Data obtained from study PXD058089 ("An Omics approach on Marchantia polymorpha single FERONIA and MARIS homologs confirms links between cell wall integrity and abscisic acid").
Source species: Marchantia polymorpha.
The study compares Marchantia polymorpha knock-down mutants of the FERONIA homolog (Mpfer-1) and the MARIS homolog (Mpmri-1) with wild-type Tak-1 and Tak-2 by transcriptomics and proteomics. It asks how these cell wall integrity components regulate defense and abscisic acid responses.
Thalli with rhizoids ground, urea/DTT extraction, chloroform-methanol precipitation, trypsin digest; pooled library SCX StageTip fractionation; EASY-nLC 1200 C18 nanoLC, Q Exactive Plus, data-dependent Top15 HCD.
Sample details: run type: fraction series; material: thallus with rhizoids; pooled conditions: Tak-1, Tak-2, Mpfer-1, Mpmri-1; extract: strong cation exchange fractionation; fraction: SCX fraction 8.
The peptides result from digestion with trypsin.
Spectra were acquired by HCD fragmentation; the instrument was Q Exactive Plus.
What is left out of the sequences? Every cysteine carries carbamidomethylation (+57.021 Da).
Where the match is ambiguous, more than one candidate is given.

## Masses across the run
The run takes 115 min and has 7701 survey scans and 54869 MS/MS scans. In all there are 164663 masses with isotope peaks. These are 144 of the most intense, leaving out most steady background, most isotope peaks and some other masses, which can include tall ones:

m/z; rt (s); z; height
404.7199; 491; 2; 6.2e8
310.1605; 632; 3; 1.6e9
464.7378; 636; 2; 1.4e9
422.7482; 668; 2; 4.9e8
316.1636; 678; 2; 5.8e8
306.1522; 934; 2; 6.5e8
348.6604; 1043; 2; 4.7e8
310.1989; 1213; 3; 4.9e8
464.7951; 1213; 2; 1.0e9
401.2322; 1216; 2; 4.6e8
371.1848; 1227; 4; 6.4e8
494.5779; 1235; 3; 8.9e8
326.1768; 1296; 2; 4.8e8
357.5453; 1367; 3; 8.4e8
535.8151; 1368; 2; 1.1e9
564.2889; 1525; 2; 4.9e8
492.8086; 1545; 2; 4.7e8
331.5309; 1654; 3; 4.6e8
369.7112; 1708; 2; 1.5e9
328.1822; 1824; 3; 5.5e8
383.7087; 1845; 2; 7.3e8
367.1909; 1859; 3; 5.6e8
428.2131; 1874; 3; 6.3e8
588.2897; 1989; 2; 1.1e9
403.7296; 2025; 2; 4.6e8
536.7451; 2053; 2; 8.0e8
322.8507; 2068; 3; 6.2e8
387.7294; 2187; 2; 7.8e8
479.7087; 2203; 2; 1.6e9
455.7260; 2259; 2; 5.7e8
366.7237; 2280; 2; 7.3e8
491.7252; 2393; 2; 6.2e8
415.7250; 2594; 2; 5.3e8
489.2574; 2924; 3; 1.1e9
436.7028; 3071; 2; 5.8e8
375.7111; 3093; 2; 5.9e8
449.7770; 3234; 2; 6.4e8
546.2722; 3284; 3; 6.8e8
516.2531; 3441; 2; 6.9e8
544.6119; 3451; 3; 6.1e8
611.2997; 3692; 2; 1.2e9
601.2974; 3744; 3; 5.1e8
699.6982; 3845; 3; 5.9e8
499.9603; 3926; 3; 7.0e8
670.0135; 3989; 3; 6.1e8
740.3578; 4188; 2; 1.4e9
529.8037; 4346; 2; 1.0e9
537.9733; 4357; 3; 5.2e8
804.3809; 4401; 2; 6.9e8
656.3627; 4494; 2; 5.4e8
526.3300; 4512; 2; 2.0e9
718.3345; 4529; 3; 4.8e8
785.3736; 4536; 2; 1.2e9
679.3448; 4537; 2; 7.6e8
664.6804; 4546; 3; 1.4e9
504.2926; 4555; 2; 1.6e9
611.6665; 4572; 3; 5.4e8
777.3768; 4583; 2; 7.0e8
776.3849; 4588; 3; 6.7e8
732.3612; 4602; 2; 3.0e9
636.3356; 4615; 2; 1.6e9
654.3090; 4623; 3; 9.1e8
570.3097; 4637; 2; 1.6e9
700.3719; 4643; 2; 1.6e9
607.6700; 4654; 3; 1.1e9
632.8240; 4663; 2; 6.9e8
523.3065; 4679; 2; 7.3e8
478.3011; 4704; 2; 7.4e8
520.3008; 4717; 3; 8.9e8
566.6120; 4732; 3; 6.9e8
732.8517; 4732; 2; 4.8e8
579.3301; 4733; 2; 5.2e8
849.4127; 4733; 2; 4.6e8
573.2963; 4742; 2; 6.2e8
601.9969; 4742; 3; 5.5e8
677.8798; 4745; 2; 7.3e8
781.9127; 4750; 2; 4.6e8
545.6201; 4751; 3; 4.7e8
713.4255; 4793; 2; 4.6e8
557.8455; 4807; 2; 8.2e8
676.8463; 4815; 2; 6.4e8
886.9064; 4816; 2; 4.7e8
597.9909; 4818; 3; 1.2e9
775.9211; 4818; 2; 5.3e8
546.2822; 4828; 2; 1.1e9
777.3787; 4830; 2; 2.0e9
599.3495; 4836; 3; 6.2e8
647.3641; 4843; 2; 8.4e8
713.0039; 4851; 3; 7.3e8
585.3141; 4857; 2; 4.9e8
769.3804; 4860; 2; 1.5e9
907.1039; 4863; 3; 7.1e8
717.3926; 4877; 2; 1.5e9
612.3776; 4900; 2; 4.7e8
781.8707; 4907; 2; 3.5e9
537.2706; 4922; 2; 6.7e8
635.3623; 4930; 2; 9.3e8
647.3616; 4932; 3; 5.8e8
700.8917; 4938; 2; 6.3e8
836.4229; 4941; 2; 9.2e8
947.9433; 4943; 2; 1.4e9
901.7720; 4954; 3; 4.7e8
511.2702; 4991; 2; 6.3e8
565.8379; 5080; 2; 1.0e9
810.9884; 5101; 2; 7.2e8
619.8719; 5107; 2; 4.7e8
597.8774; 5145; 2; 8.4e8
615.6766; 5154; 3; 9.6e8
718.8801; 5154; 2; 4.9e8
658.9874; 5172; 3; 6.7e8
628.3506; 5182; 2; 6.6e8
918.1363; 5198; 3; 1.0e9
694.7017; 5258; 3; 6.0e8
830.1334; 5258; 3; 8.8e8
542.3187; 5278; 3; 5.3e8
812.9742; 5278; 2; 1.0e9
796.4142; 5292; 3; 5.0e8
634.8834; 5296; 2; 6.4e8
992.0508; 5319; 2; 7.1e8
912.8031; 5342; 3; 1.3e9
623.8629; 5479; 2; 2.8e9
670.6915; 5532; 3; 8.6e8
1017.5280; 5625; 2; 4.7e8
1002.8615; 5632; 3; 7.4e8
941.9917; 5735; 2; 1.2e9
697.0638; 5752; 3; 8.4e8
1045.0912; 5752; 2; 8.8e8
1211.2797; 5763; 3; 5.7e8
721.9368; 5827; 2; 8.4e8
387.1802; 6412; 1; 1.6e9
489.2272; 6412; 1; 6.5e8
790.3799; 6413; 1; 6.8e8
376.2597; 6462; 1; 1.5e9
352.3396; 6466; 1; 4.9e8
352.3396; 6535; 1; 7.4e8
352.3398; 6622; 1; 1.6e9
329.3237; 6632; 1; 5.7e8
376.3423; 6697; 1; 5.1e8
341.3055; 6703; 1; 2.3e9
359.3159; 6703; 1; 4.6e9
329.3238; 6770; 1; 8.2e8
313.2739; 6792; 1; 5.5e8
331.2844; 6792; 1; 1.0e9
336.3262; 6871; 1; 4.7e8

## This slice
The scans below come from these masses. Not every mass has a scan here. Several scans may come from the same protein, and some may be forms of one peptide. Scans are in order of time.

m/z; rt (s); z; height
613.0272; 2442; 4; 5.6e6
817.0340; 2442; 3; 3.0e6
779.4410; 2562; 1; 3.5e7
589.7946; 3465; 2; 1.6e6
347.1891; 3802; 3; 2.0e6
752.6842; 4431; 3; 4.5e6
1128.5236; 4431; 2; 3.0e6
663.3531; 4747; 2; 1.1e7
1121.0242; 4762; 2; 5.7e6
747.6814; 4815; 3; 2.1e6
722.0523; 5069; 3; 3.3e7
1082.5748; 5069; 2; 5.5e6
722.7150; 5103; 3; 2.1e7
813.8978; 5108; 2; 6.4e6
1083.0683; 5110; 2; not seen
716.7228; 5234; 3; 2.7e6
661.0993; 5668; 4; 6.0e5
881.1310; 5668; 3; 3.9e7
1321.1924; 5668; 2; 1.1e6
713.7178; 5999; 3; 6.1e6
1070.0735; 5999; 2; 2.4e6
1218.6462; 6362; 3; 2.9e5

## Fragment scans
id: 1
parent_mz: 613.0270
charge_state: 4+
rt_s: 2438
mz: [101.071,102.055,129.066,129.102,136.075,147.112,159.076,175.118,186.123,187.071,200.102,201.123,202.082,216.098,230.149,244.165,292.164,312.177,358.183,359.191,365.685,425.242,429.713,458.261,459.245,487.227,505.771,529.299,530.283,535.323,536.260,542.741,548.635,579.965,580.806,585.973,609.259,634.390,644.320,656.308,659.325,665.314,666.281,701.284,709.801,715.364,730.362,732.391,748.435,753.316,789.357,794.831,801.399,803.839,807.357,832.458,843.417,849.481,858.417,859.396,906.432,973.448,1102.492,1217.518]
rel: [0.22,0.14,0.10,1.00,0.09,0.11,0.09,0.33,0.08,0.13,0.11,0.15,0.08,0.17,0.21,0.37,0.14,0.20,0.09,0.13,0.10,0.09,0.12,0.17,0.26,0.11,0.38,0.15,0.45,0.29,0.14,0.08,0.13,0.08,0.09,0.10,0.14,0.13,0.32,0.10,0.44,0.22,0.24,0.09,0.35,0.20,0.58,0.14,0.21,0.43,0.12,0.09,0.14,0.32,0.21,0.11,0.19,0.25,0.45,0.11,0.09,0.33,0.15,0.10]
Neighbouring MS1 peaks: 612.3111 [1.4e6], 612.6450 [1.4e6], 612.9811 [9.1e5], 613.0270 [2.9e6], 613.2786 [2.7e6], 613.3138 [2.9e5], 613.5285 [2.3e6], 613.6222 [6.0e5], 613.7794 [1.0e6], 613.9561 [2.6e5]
Top candidate: TKEVADAQTSSNDEDGAAEAFHR, 0.99
Assigned peaks: y6 = 730.362, y4 = 530.283, y8 = 858.417, y5 = 659.325, y14^2+ = 753.316, y13^2+ = 709.801, y1 = 175.118, y9 = 973.448, y15^2+ = 803.839, b6 = 644.320, y3 = 459.245, y12^2+ = 666.281, immonium Q = 101.071, b2 = 230.149, y2 = 312.177, b7 = 715.364, b8 = 843.417, b4 = 458.261, b5 = 529.299, y10 = 1102.492, y7 = 801.399, immonium E = 102.055, y11^2+ = 609.259, b3 = 359.191, AD internal = 187.071, y8^2+ = 429.713, y9^2+ = 487.227, AQ internal = 200.102, y11 = 1217.518, GA internal = 129.066, y6^2+ = 365.685, b7^2+ = 358.183, y15-H2O^2+ = 794.831, AD-CO internal = 159.076, y13-NH3^2+ = 701.284, y10-H2O^2+ = 542.741, SN internal = 202.082

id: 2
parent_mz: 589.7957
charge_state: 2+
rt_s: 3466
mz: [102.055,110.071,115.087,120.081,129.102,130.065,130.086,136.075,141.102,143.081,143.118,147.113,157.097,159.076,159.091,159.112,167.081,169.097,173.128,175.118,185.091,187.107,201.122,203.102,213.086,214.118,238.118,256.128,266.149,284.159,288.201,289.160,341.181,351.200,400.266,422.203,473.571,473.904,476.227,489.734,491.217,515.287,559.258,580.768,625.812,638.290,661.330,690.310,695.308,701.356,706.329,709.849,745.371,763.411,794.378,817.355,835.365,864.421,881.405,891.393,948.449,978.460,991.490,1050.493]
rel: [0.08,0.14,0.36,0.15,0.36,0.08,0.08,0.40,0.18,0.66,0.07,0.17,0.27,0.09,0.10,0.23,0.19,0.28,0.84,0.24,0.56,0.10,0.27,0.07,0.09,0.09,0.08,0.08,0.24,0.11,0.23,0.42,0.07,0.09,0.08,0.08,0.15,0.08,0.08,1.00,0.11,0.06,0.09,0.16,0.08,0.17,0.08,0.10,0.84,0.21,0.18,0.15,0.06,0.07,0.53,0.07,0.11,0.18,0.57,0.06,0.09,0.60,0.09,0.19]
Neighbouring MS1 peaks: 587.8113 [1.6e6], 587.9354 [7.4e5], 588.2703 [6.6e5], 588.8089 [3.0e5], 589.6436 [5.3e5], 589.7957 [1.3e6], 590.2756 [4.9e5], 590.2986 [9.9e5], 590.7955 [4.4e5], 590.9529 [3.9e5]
Top candidate: SIPSVGFSDNR, 0.99
Assigned peaks: y9^2+ = 489.734, y6 = 695.308, a2 = 173.128, y9 = 978.460, y8 = 881.405, PS internal = 185.091, y7 = 794.378, y2 = 289.160, VG-CO internal = 129.102, SV-H2O internal = 169.097, b2 = 201.122, VG internal = 157.097, PSV-H2O internal = 266.149, y1 = 175.118, SV-CO internal = 159.112, PS-H2O internal = 167.081, y5 = 638.290, immonium F = 120.081, y4 = 491.217, PSV internal = 284.159, SV internal = 187.107, PSVG internal = 341.181

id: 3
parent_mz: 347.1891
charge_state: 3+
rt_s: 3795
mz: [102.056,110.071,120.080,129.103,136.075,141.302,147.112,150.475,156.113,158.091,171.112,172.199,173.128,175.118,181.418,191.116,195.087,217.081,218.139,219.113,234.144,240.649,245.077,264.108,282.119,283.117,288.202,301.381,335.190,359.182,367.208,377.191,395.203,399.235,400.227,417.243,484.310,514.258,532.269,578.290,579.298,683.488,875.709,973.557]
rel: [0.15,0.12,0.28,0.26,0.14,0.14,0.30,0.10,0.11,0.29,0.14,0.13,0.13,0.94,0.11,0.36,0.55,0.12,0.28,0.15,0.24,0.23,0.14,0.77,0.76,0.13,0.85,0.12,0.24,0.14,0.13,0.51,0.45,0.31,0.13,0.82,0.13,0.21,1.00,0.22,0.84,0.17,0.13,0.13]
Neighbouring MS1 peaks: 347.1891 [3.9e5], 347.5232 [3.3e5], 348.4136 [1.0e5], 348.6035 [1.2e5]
Top candidate: GHSLLDELR, 0.99
Assigned peaks: y4 = 532.269, y1 = 175.118, y2 = 288.202, y3 = 417.243, b3-H2O = 264.108, b3 = 282.119, b2 = 195.087, b4-H2O = 377.191, b4 = 395.203, y3-H2O = 399.235, y1-NH3 = 158.091, y4-H2O = 514.258, immonium E = 102.056, DE internal = 245.077, a4 = 367.208, DE-CO internal = 217.081, immonium H = 110.071

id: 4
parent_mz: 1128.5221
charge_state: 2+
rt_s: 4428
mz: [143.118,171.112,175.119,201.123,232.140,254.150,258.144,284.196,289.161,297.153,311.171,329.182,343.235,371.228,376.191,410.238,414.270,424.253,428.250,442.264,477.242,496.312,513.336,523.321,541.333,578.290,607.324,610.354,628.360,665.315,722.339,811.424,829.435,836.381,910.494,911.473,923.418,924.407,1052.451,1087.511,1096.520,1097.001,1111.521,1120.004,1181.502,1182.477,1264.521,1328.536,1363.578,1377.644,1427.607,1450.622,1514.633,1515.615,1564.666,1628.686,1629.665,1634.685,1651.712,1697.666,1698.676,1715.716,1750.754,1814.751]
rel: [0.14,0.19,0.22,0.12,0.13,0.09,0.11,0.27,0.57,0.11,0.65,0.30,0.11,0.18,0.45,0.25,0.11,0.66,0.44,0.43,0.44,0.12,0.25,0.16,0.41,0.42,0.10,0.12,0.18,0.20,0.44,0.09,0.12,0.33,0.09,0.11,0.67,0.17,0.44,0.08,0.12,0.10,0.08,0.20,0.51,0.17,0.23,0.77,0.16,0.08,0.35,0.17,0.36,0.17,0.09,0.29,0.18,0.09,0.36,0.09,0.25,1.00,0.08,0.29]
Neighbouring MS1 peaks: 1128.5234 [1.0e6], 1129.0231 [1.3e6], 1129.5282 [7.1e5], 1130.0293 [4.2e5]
Top candidate: GLISAVSNSVM[Oxidation]EESNGSTTSGGR, 0.99
Assigned peaks: y17 = 1715.716, y13 = 1328.536, y10 = 923.418, b5-H2O = 424.253, y3 = 289.161, y12 = 1181.502, y4 = 376.191, y5 = 477.242, y11 = 1052.451, y8 = 722.339, b5 = 442.264, y6 = 578.290, b6 = 541.333, y15 = 1514.633, y17-CH4SO = 1651.712, y14 = 1427.607, y9 = 836.381, y16 = 1628.686, y18 = 1814.751, b3 = 284.196, y17-NH3 = 1698.676, a6 = 513.336, y1 = 175.119, precursor-NH3^2+ = 1120.004, y7 = 665.315, b2 = 171.112, b4 = 371.228, b7 = 628.360, b6-H2O = 523.321, a2 = 143.118, y2 = 232.140, precursor-CH4SO^2+ = 1096.520, b9 = 829.435, b7-H2O = 610.354, IS internal = 201.123, SAV internal = 258.144, a4 = 343.235, a5 = 414.270, b10-NH3 = 911.473, b10-H2O = 910.494, b9-H2O = 811.424

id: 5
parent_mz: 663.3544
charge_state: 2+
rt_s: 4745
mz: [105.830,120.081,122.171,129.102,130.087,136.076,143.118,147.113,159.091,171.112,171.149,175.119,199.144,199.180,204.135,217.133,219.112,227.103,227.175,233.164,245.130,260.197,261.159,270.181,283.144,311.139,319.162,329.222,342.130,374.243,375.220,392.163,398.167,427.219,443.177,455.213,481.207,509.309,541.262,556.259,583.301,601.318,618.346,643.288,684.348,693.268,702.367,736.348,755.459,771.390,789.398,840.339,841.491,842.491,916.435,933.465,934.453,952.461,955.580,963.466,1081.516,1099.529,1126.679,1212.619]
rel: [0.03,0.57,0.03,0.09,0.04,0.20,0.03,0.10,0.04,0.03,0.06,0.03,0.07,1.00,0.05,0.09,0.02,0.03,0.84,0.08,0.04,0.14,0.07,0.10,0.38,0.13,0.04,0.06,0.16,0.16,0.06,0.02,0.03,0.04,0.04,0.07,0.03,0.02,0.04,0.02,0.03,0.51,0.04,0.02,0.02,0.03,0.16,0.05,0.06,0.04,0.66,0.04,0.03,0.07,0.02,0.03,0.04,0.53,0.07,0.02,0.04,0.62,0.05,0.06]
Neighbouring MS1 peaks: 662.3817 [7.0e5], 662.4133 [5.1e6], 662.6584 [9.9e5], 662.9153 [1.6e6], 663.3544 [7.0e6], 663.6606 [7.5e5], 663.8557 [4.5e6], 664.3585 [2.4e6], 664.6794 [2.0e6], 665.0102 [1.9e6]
Top candidate: LLFYSTPEDIK, 0.99
Assigned peaks: a2 = 199.180, b2 = 227.175, y7 = 789.398, y9 = 1099.529, immonium F = 120.081, y8 = 952.461, y5 = 601.318, FY-CO internal = 283.144, immonium Y = 136.076, PED internal = 342.130, y6 = 702.367, b3 = 374.243, y2 = 260.197, FY internal = 311.139, y1 = 147.113, y1-H2O = 129.102, LF-CO internal = 233.164, PEDI internal = 455.213, LF internal = 261.159, y10 = 1212.619, y3 = 375.220, y8-H2O = 934.453, y9-H2O = 1081.516, y1-NH3 = 130.087, TPED internal = 443.177, y9-H2O^2+ = 541.262, y7-H2O = 771.390, b8-H2O = 933.465, PE internal = 227.103

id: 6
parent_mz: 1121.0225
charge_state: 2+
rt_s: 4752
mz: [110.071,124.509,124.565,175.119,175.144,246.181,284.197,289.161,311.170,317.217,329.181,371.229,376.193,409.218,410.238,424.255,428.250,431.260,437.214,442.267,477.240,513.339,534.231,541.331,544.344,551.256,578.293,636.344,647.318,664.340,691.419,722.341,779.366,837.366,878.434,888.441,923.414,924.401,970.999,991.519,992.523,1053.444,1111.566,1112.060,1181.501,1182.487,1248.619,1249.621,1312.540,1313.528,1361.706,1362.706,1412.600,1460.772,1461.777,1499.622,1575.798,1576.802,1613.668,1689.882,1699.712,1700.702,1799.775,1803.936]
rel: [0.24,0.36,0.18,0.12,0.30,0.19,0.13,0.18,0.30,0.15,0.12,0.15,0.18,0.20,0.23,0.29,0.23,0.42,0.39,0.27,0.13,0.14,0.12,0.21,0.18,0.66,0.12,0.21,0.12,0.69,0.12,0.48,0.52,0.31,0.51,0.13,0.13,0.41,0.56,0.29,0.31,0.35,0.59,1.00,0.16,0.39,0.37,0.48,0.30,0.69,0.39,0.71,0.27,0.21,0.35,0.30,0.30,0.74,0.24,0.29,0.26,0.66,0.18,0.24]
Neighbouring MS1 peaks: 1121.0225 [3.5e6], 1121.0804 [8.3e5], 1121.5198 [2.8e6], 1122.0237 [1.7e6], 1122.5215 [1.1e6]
Compared with scan 4, the neutral mass is about 15.00 Da lighter. Recurring here: scan 4's b5, b6, y1, y3, y4, y5, y6 and y8. Moved by the same mass: that scan's y13 to 1313.528, y14 to 1412.600, y15 to 1499.622, y16 to 1613.668, y17 to 1700.702.
Top candidate: GLISAVSNSVMEESN[Deamidated]GSTTSGGR, 0.99
Assigned peaks: y13 = 1313.528, y17 = 1700.702, y8 = 722.341, y10 = 924.401, y12 = 1182.487, y11 = 1053.444, y9 = 837.366, y15 = 1499.622, b5-H2O = 424.255, y14 = 1412.600, b5 = 442.267, y16 = 1613.668, b6 = 541.331, y4 = 376.193, y3 = 289.161, y18 = 1799.775, b4 = 371.229, a6 = 513.339, y5 = 477.240, b3 = 284.197, y1 = 175.119, y7-H2O = 647.318, y6 = 578.293

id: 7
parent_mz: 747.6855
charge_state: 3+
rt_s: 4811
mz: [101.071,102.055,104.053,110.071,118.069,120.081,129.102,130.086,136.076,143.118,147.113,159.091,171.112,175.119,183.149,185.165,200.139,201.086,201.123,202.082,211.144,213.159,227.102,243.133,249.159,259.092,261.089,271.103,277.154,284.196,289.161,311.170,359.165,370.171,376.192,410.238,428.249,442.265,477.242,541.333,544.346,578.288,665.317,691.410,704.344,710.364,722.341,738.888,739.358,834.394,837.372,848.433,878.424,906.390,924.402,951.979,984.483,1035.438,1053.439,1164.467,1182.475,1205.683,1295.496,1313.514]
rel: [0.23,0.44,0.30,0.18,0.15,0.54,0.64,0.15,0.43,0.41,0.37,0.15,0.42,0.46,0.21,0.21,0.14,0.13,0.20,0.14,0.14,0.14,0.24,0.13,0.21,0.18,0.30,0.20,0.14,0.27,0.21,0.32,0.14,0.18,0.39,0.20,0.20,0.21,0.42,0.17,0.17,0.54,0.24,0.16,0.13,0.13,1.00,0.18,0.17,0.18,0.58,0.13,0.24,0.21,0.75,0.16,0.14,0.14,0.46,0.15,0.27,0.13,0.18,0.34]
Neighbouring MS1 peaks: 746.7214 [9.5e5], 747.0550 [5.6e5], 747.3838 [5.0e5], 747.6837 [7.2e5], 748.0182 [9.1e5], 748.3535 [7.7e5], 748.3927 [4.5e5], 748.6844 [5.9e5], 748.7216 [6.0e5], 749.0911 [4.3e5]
The same neutral mass as scan 6, at another charge. The peaks in common include that scan's y5, y6, y8, y9, y10, y11, y12 and y13.
Top candidate: GLISAVSNSVMEESN[Deamidated]GSTTSGGR, 0.90
Assigned peaks: y8 = 722.341, y10 = 924.402, y9 = 837.372, y6 = 578.288, y11 = 1053.439, y1 = 175.119, immonium E = 102.055, y5 = 477.242, b2 = 171.112, a2 = 143.118, y4 = 376.192, y13 = 1313.514, ME internal = 261.089, immonium M = 104.053, b3 = 284.196, y12 = 1182.475, y7 = 665.317, y10-H2O = 906.390, b5 = 442.265, y3 = 289.161, IS internal = 201.123, EE internal = 259.092, b6 = 541.333, y12-H2O = 1164.467, y4-NH3 = 359.165, y11-H2O = 1035.438, SN internal = 202.082

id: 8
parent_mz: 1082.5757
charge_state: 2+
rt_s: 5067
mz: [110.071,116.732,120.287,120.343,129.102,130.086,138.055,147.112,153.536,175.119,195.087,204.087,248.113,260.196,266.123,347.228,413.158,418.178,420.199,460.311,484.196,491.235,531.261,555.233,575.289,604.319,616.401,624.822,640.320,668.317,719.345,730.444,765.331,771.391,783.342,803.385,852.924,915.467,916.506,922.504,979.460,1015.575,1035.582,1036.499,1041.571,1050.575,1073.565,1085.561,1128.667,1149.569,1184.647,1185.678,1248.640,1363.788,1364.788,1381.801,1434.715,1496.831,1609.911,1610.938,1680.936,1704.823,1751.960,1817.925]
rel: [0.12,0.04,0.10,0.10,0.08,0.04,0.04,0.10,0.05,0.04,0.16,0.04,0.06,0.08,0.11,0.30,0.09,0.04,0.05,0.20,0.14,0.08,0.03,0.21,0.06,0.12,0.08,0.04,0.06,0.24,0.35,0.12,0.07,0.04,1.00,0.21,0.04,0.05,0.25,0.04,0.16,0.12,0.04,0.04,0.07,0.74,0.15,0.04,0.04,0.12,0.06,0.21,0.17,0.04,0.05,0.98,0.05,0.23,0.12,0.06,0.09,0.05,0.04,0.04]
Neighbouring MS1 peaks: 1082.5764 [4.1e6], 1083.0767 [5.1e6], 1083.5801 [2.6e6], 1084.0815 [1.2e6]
Top candidate: HGAM[Oxidation]AALDPVGLVGENGVISLK, 0.99
Assigned peaks: b8 = 783.342, y14 = 1381.801, precursor-CH4SO^2+ = 1050.575, b8-CH4SO = 719.345, y3 = 347.228, y9 = 916.506, b7 = 668.317, y15 = 1496.831, b17^2+ = 803.385, y12 = 1185.678, b6 = 555.233, y4 = 460.311, b13 = 1248.640, b2 = 195.087, b10 = 979.460, precursor-H2O^2+ = 1073.565, b5 = 484.196, y16 = 1609.911, b12 = 1149.569, y10 = 1015.575, b7-CH4SO = 604.319, immonium H = 110.071, y7 = 730.444, b3 = 266.123, y1 = 147.112, b4 = 413.158, y17 = 1680.936, y2 = 260.196, b6-CH4SO = 491.235, y1-H2O = 129.102, y6 = 616.401, b8-H2O = 765.331, a7 = 640.320, b3-H2O = 248.113, b12^2+ = 575.289, b18 = 1704.823, b10-CH4SO = 915.467, b5-CH4SO = 420.199, y14-H2O iso1 = 1364.788, b19 = 1817.925, b13^2+ = 624.822, y1-NH3 = 130.086, y11 = 1128.667, y14-H2O = 1363.788, b18^2+ = 852.924

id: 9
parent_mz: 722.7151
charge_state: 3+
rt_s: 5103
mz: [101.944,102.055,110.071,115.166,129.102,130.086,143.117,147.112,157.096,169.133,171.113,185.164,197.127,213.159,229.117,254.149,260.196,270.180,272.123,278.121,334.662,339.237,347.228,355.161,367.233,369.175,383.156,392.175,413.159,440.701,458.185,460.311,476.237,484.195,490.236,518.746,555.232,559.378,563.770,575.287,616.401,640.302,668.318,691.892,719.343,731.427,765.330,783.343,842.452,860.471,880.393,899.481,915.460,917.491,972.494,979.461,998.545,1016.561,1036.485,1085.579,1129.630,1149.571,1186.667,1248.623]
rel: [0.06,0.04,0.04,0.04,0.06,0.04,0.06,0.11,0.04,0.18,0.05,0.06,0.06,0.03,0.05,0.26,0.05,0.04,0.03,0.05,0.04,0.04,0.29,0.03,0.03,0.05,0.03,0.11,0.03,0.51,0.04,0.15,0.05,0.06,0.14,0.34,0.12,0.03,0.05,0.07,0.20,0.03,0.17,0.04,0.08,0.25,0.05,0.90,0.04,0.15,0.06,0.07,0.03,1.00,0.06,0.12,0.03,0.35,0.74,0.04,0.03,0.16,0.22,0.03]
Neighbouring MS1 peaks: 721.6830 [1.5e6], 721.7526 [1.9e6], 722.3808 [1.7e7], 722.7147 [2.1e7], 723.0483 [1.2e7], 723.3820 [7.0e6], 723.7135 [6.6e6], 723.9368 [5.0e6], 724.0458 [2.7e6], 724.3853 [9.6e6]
Top candidate: HGAM[Oxidation]AALDPVGLVGEN[Deamidated]GVISLK isolated at M+1, 0.90
Assigned peaks: y9 = 917.491, b8 = 783.343, b11 = 1036.485, b9^2+ = 440.701, y10 = 1016.561, b11^2+ = 518.746, y3 = 347.228, PVG internal = 254.149, y7 = 731.427, y12 = 1186.667, y6 = 616.401, PV-CO internal = 169.133, b7 = 668.318, b12 = 1149.571, y8 = 860.471, y4 = 460.311, b10^2+ = 490.236, b6 = 555.232, b10 = 979.461, b8^2+ = 392.175, y1 = 147.112, b8-CH4SO = 719.343, b12^2+ = 575.287, y9-H2O = 899.481, GL-CO internal = 143.117, y1-H2O = 129.102, b5 = 484.195, LV-CO internal = 185.164, b9 = 880.393, PV internal = 197.127, b6^2+ = 278.121, y2 = 260.196, LD internal = 229.117, GL internal = 171.113, DPVG internal = 369.175, b8-H2O = 765.330, y1-NH3 = 130.086, y8-H2O = 842.452, immonium E = 102.055, b7^2+ = 334.662, immonium H = 110.071, VG internal = 157.096, VGL internal = 270.180, y14^2+ = 691.892, b10-CH4SO = 915.460, PVGL internal = 367.233, LV internal = 213.159, b4 = 413.159, y10-H2O = 998.545, N[Deamidated]GV internal = 272.123, y5 = 559.378

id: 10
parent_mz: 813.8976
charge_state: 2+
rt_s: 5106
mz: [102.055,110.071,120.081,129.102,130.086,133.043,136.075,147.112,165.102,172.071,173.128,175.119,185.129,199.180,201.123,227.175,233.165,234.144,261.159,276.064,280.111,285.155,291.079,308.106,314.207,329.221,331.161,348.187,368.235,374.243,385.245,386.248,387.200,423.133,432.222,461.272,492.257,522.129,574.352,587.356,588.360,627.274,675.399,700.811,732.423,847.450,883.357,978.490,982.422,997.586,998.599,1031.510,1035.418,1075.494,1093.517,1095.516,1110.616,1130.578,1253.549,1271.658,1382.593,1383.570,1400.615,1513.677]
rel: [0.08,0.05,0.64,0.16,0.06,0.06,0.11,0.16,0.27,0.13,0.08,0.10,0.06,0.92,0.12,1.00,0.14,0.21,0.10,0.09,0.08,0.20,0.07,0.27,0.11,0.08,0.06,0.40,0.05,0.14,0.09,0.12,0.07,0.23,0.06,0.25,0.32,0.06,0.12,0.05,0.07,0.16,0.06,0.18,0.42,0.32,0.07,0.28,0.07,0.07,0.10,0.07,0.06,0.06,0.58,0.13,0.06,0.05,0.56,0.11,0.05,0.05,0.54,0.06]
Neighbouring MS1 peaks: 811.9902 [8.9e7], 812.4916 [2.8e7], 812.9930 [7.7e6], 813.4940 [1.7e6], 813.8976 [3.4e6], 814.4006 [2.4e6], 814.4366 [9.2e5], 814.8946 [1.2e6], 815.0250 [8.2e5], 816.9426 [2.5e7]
Top candidate: ILFCDMDGTLLNSK, 0.99
Assigned peaks: b2 = 227.175, a2 = 199.180, immonium F = 120.081, y10 = 1093.517, y11 = 1253.549, y12 = 1400.615, y7 = 732.423, y3 = 348.187, y8 = 847.450, y9 = 978.490, FC internal = 308.106, y4 = 461.272, FCD internal = 423.133, y2 = 234.144, y12^2+ = 700.811, y11^2+ = 627.274, y1-H2O = 129.102, y1 = 147.112, b3 = 374.243, LF-CO internal = 233.165, y5 = 574.352, LF internal = 261.159, CD internal = 276.064, GTLL internal = 385.245, FC-CO internal = 280.111, y1-NH3 = 130.086, CDMD internal = 522.129, b9-H2O = 1035.418, y3-NH3 = 331.161, immonium C(cam) = 133.043, y6 = 675.399, y12-H2O = 1382.593

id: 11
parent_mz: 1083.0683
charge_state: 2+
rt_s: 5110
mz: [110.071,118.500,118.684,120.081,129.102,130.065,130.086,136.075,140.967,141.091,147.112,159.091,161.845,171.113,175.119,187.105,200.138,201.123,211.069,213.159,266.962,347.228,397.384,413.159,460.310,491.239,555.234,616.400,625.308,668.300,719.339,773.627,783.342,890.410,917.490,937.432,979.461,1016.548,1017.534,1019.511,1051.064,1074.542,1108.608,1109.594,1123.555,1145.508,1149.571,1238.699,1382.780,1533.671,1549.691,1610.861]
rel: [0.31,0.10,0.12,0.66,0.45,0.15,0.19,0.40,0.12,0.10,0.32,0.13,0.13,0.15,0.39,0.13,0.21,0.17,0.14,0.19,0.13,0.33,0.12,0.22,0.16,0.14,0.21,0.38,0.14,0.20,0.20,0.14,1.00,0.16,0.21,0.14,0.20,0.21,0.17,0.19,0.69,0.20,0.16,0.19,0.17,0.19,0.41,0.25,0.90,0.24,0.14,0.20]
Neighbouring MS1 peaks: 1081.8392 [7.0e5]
Compared with scan 8, this peptide measures about 0.99 Da heavier. Recurring here: that scan's b6, b8, b10, b12, y1, y3, y4 and y6. Shifted by that mass: that scan's y9 to 917.490, y10 to 1016.548, y14 to 1382.780.
Top candidate: HGAM[Oxidation]AALDPVGLVGEN[Deamidated]GVISLK, 0.85
Assigned peaks: b8 = 783.342, y14 = 1382.780, precursor-CH4SO^2+ = 1051.064, y1-H2O = 129.102, b12 = 1149.571, y6 = 616.400, y3 = 347.228, y1 = 147.112, immonium H = 110.071, b4 = 413.159, b6 = 555.234, y9 = 917.490, y10 = 1016.548, b10 = 979.461, b8-CH4SO = 719.339, precursor-NH3^2+ = 1074.542, LV internal = 213.159, y1-NH3 = 130.086, IS internal = 201.123, y4 = 460.310, GL internal = 171.113

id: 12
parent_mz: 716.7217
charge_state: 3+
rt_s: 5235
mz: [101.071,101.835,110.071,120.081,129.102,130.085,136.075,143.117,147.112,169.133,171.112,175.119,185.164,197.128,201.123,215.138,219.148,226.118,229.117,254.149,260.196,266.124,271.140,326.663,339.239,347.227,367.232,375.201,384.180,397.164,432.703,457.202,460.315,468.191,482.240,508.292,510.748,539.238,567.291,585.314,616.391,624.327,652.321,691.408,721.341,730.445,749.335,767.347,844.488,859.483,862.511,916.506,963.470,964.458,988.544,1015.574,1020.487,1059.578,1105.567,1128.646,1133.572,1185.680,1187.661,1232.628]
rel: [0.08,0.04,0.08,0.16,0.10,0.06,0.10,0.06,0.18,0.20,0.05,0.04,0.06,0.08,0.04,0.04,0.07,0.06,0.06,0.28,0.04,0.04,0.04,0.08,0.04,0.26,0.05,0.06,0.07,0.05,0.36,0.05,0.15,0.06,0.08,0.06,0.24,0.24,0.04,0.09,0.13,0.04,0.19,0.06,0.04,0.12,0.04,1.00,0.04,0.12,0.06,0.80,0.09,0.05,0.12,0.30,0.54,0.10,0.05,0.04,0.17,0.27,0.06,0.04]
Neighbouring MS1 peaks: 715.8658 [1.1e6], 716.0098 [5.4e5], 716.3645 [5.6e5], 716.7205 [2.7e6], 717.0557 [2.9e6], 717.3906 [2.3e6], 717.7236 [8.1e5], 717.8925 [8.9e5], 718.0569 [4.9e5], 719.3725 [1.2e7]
Compared with scan 8, this peptide measures about 15.99 Da lighter. Recurring here: that scan's y2, y3, y4, y7, y9, y10, y11 and y12. Shifted by that mass: that scan's b4 to 397.164, b6 to 539.238, b7 to 652.321, b8 to 767.347, b10 to 963.470.
Top candidate: HGAMAALDPVGLVGENGVISLK, 0.99
Assigned peaks: b8 = 767.347, y9 = 916.506, b11 = 1020.487, b9^2+ = 432.703, y10 = 1015.574, PVG internal = 254.149, y12 = 1185.680, y3 = 347.227, b11^2+ = 510.748, b6 = 539.238, PV-CO internal = 169.133, b7 = 652.321, y1 = 147.112, b12 = 1133.572, y4 = 460.315, y7 = 730.445, y8 = 859.483, y1-H2O = 129.102, b10 = 963.470, immonium H = 110.071, b7^2+ = 326.663, PV internal = 197.128, b10^2+ = 482.240, b8^2+ = 384.180, LD internal = 229.117, GL-CO internal = 143.117, y1-NH3 = 130.085, y14^2+ = 691.408, y10^2+ = 508.292, GL internal = 171.112, PVGL internal = 367.232, b4 = 397.164, b3 = 266.124, y2 = 260.196, b8-H2O = 749.335, y11 = 1128.646, IS internal = 201.123, NGV internal = 271.140, a7 = 624.327, b12^2+ = 567.291, b13 = 1232.628
Another precursor seems to contribute: FVQAGSEVSALLGR/2 at m/z 717.39, with y1 = 175.119, b3 = 375.201, y8 = 844.488, y10 = 988.544, y11 = 1059.578

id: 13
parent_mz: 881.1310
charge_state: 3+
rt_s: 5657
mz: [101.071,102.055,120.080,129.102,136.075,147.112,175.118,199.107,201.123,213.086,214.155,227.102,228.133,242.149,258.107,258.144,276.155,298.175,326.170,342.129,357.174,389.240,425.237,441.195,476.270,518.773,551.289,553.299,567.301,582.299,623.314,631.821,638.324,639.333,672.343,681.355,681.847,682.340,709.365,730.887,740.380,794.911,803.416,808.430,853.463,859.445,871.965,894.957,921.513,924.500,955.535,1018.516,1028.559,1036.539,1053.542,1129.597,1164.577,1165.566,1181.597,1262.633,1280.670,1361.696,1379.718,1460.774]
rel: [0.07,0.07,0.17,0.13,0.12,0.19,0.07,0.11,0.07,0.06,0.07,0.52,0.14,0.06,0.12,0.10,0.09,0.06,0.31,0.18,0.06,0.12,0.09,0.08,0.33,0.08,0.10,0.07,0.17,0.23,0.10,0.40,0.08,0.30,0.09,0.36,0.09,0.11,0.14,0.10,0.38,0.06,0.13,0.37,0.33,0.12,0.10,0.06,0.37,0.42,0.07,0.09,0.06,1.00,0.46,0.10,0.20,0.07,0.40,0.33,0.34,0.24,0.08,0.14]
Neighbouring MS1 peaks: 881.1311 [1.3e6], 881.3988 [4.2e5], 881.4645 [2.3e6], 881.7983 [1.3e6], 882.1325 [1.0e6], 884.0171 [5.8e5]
Top candidate: GGSVIHSAVLDPEVVQEALTYSLEK, 0.99
Assigned peaks: b11 = 1036.539, PE internal = 227.102, y9 = 1053.542, y8 = 924.500, b13^2+ = 631.821, y10 = 1181.597, y6 = 740.380, b10 = 921.513, b9 = 808.430, b14^2+ = 681.355, y11 = 1280.670, y7 = 853.463, y4 = 476.270, b13 = 1262.633, LDP internal = 326.170, y5 = 639.333, b14 = 1361.696, y10-H2O^2+ = 582.299, y10-NH3 = 1164.577, y1 = 147.112, DPE internal = 342.129, b12^2+ = 567.301, VQ internal = 228.133, b15 = 1460.774, b8 = 709.365, y1-H2O = 129.102, y14^2+ = 803.416, y3 = 389.240, b17^2+ = 859.445, QE internal = 258.107, immonium Y = 136.075, PE-CO internal = 199.107, PEVVQE internal = 682.340, b15^2+ = 730.887, y2-H2O = 258.144, b6 = 551.289, b14-H2O^2+ = 672.343, y2 = 276.155, VLDP internal = 425.237, b11^2+ = 518.773, DPEV internal = 441.195, b7 = 638.324, immonium Q = 101.071, immonium E = 102.055, PEVVQ internal = 553.299, SL internal = 201.123, b18^2+ = 894.957, DP internal = 213.086, VQE internal = 357.174, b16^2+ = 794.911

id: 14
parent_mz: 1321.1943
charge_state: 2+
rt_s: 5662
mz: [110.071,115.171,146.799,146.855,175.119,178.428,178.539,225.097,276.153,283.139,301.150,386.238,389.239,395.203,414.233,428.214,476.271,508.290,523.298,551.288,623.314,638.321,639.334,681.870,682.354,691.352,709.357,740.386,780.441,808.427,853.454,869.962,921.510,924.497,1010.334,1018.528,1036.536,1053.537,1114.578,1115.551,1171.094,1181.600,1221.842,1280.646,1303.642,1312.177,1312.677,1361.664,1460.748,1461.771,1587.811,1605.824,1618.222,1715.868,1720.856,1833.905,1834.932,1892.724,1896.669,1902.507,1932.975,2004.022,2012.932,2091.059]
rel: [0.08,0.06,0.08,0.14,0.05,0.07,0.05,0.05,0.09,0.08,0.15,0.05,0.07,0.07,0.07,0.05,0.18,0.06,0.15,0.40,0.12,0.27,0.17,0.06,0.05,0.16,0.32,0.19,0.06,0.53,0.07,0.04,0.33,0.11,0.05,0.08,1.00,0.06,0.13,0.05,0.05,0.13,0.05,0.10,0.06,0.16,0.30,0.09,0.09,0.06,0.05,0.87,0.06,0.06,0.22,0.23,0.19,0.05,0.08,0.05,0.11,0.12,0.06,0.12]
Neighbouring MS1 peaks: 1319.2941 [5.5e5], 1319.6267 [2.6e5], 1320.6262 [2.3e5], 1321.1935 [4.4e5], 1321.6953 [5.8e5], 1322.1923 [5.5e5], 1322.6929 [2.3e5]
Same neutral mass as scan 13, in a different charge state and at about the same time. Shared peaks include that scan's y4, y5, y6, y7, y8, y9, y10 and y11.
Top candidate: GGSVIHSAVLDPEVVQEALTYSLEK, 0.99
Assigned peaks: b11 = 1036.536, y14 = 1605.824, b9 = 808.427, b6 = 551.288, b10 = 921.510, b8 = 709.357, precursor-NH3^2+ = 1312.677, b7 = 638.321, y15 = 1720.856, y6 = 740.386, y4 = 476.271, y5 = 639.334, b8-H2O = 691.352, precursor-H2O^2+ = 1312.177, a6 = 523.298, b4 = 301.150, y20^2+ = 1114.578, y10 = 1181.600, y19 = 2091.059, y18 = 2004.022, y17 = 1932.975, y8 = 924.497, y11 = 1280.646, b15 = 1460.748, y2 = 276.153, immonium H = 110.071, b4-H2O = 283.139, b11-H2O = 1018.528, HSAV internal = 395.203, y3 = 389.239, y7 = 853.454, b5 = 414.233, y12-NH3^2+ = 681.870, y9 = 1053.537, y21^2+ = 1171.094, y14-H2O = 1587.811, HS internal = 225.097, a5 = 386.238, VQEA internal = 428.214

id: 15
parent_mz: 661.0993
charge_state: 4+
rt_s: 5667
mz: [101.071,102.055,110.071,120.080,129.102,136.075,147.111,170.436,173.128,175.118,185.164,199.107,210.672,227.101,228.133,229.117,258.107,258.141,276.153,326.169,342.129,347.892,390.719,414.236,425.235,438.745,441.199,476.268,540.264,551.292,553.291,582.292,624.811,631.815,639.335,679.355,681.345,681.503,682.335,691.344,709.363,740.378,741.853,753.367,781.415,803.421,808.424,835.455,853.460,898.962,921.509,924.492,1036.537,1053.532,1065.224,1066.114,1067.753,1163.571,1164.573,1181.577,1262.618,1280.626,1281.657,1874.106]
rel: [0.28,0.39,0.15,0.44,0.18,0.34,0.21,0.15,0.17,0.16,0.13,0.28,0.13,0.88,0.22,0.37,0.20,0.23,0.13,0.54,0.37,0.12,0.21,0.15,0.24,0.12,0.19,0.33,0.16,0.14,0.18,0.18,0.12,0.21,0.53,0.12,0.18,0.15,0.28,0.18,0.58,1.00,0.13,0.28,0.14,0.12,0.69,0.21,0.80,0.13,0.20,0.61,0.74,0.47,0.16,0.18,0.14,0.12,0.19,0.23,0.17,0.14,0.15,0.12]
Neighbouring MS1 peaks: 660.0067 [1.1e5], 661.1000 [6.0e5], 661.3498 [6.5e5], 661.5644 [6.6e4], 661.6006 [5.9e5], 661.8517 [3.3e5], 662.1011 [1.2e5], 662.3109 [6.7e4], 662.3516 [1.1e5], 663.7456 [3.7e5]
The same neutral mass as scan 13, at another charge and at about the same time. The peaks in common include scan 13's y4, y5, y6, y7, y8, y9, y10 and y14^2+.
Top candidate: GGSVIHSAVLDPEVVQEALTYSLEK, 0.99
Assigned peaks: y6 = 740.378, PE internal = 227.101, y7 = 853.460, b11 = 1036.537, b9 = 808.424, y8 = 924.492, b8 = 709.363, LDP internal = 326.169, y5 = 639.335, y9 = 1053.532, immonium E = 102.055, DPE internal = 342.129, LD internal = 229.117, immonium Y = 136.075, y4 = 476.268, PEVVQE internal = 682.335, PE-CO internal = 199.107, immonium Q = 101.071, VLDP internal = 425.235, y10 = 1181.577, y2-H2O = 258.141, VQ internal = 228.133, y1 = 147.111, y7-H2O = 835.455, b13^2+ = 631.815, QE internal = 258.107, b10 = 921.509, y10-NH3 = 1164.573, PEVVQ internal = 553.291, y1-H2O = 129.102, b14^2+ = 681.345, b8-H2O = 691.344, y10-H2O^2+ = 582.292, b13 = 1262.618, b5 = 414.236, immonium H = 110.071, b6 = 551.292, y2 = 276.153, y14^2+ = 803.421, y10-H2O = 1163.571

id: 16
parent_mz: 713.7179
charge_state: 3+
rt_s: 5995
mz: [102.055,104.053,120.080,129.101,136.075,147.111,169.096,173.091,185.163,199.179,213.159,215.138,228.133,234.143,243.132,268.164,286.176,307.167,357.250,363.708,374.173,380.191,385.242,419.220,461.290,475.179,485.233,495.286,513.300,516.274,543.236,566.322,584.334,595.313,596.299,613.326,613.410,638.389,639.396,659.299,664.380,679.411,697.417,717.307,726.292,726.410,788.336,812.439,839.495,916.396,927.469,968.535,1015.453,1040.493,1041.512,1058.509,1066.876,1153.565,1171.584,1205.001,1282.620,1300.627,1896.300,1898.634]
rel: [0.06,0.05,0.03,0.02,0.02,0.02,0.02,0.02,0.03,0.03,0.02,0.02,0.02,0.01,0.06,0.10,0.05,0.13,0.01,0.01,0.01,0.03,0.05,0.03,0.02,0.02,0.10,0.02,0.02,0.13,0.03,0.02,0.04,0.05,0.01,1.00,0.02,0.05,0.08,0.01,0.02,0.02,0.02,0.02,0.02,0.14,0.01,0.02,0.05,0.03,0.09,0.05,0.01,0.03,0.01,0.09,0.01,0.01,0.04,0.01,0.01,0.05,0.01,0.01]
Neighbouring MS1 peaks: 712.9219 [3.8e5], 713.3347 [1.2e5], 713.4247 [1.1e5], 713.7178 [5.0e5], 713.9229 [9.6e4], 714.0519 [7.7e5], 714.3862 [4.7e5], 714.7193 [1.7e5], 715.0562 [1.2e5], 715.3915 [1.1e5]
Top candidate: ATLVQALDDMLEILPPGQSK, 0.99
Assigned peaks: y6 = 613.326, y7 = 726.410, y6^2+ = 307.167, y5 = 516.274, b3-H2O = 268.164, b10 = 1058.509, b9 = 927.469, LE internal = 243.132, immonium E = 102.055, immonium M = 104.053, y6-H2O = 595.313, b12 = 1300.627, y9 = 968.535, b3 = 286.176, y8 = 839.495, b4 = 385.242, b6 = 584.334, b11 = 1171.584, LV-CO internal = 185.163, y4 = 419.220, PPGQ internal = 380.191, b10-H2O = 1040.493, b5 = 513.300, LV internal = 213.159, VQ internal = 228.133, LDDM internal = 475.179, y1-H2O = 129.101, b6-H2O = 566.322, b7 = 697.417, b5-H2O = 495.286, TL internal = 215.138, y1 = 147.111, b7-H2O = 679.411, b2 = 173.091, b8 = 812.439, y6-NH3 = 596.299, y7^2+ = 363.708, b12-H2O = 1282.620, MLE internal = 374.173, y2 = 234.143

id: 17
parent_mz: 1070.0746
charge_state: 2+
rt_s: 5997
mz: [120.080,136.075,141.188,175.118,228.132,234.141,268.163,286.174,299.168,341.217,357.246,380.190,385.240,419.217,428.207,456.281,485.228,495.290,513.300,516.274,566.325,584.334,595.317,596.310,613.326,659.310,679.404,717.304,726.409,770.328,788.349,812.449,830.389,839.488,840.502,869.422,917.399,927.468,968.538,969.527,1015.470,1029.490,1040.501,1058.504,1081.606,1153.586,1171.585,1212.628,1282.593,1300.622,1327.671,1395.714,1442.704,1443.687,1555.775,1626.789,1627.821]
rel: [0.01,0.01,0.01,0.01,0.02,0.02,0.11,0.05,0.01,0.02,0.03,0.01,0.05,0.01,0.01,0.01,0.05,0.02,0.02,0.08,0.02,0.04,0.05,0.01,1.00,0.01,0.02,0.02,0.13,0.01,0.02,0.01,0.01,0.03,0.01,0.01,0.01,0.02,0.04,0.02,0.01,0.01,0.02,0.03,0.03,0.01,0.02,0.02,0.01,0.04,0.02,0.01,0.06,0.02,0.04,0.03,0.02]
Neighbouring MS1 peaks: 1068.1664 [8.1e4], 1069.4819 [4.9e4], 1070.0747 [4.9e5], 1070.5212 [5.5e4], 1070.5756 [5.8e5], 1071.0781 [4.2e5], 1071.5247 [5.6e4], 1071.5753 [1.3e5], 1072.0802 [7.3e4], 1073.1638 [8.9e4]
Same neutral mass as scan 16, at another charge and at about the same time. The peaks in common include scan 16's b12, y2, y4, y5, y6, y7, y8 and y9.
Top candidate: ATLVQALDDMLEILPPGQSK, 0.99
Assigned peaks: y6 = 613.326, y7 = 726.409, b3-H2O = 268.163, y5 = 516.274, y13 = 1442.704, b3 = 286.174, b4 = 385.240, y6-H2O = 595.317, y14 = 1555.775, y9 = 968.538, b12 = 1300.622, b6 = 584.334, y10 = 1081.606, y8 = 839.488, b10 = 1058.504, a4 = 357.246, b9 = 927.468, b11 = 1171.585, b5 = 513.300, y11 = 1212.628, b6-H2O = 566.325, VQ internal = 228.132, b5-H2O = 495.290, y2 = 234.141, b10-H2O = 1040.501, y12 = 1327.671, LVQ internal = 341.217, b7-H2O = 679.404, b8 = 812.449, y16-NH3^2+ = 869.422, y6-NH3 = 596.310, QALD internal = 428.207, y4 = 419.217, VQA internal = 299.168, PPGQ internal = 380.190, b13-H2O = 1395.714, b11-H2O = 1153.586

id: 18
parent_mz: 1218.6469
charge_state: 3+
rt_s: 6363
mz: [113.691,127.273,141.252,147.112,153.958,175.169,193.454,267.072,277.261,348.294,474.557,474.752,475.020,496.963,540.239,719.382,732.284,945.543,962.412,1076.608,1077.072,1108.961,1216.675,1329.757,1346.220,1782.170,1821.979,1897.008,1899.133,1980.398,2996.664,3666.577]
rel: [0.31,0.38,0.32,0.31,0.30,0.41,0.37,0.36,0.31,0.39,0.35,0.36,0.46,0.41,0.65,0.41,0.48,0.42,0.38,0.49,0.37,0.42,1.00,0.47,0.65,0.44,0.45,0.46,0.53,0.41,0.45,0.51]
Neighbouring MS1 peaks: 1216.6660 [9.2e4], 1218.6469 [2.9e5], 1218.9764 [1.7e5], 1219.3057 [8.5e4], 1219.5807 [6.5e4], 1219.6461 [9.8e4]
Top candidate: DSPTDVLSFPQDQAPGMTPILLLGDVIISLETAAK isolated at M+1, 0.60
Assigned peaks: y12 = 1216.675, PQDQA internal = 540.239, y26^2+ = 1346.220, y21^2+ = 1076.608, y13 = 1329.757, y9 = 945.543, y7 = 719.382, y1 = 147.112

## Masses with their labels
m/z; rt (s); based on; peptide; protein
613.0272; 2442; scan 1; TKEVADAQTSSNDEDGAAEAFHR; Uncharacterized protein (A0A176WC84)
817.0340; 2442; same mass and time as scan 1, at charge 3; TKEVADAQTSSNDEDGAAEAFHR; Uncharacterized protein (A0A176WC84)
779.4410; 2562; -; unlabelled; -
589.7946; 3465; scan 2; SIPSVGFSDNR; Uncharacterized protein (A0A176WC84)
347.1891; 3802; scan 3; GHSLLDELR; Uncharacterized protein (A0A176WC84)
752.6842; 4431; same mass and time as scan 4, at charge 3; GLISAVSNSVM[Oxidation]EESNGSTTSGGR; Uncharacterized protein (A0A176WC84)
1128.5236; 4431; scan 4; GLISAVSNSVM[Oxidation]EESNGSTTSGGR; Uncharacterized protein (A0A176WC84)
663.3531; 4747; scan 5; LLFYSTPEDIK; Uncharacterized protein (A0A176WC84)
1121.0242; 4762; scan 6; GLISAVSNSVMEESN[Deamidated]GSTTSGGR; Uncharacterized protein (A0A176WC84)
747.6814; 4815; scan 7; GLISAVSNSVMEESN[Deamidated]GSTTSGGR; Uncharacterized protein (A0A176WC84)
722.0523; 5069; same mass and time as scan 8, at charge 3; HGAM[Oxidation]AALDPVGLVGENGVISLK; Uncharacterized protein (A0A176WC84)
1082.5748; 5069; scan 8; HGAM[Oxidation]AALDPVGLVGENGVISLK; Uncharacterized protein (A0A176WC84)
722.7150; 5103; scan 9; HGAM[Oxidation]AALDPVGLVGEN[Deamidated]GVISLK isolated at M+1; Uncharacterized protein (A0A176WC84)
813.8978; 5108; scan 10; ILFCDMDGTLLNSK; Uncharacterized protein (A0A176WC84)
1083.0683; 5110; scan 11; HGAM[Oxidation]AALDPVGLVGEN[Deamidated]GVISLK; Uncharacterized protein (A0A176WC84)
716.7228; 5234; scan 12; HGAMAALDPVGLVGENGVISLK; Uncharacterized protein (A0A176WC84)
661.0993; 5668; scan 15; GGSVIHSAVLDPEVVQEALTYSLEK; Uncharacterized protein (A0A176WC84)
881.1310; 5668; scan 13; GGSVIHSAVLDPEVVQEALTYSLEK; Uncharacterized protein (A0A176WC84)
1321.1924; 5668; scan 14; GGSVIHSAVLDPEVVQEALTYSLEK; Uncharacterized protein (A0A176WC84)
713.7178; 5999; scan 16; ATLVQALDDMLEILPPGQSK; Uncharacterized protein (A0A176WC84)
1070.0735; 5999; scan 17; ATLVQALDDMLEILPPGQSK; Uncharacterized protein (A0A176WC84)
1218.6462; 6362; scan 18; DSPTDVLSFPQDQAPGMTPILLLGDVIISLETAAK isolated at M+1 (uncertain); Uncharacterized protein (A0A176WC84), if the peptide is right

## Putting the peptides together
- Scans 1, 2, 3, 4, 5, 6, 7, 8, 9, 10, 11, 12, 13, 14, 15, 16 and 17: 9 peptides of Uncharacterized protein (AXG93_3884s1220, A0A176WC84). These scans cover residues 219-227, 269-291, 307-320, 350-371, 386-421, 499-509, 524-543 and 590-612 of its 616 residues. Scan 18 may belong here too.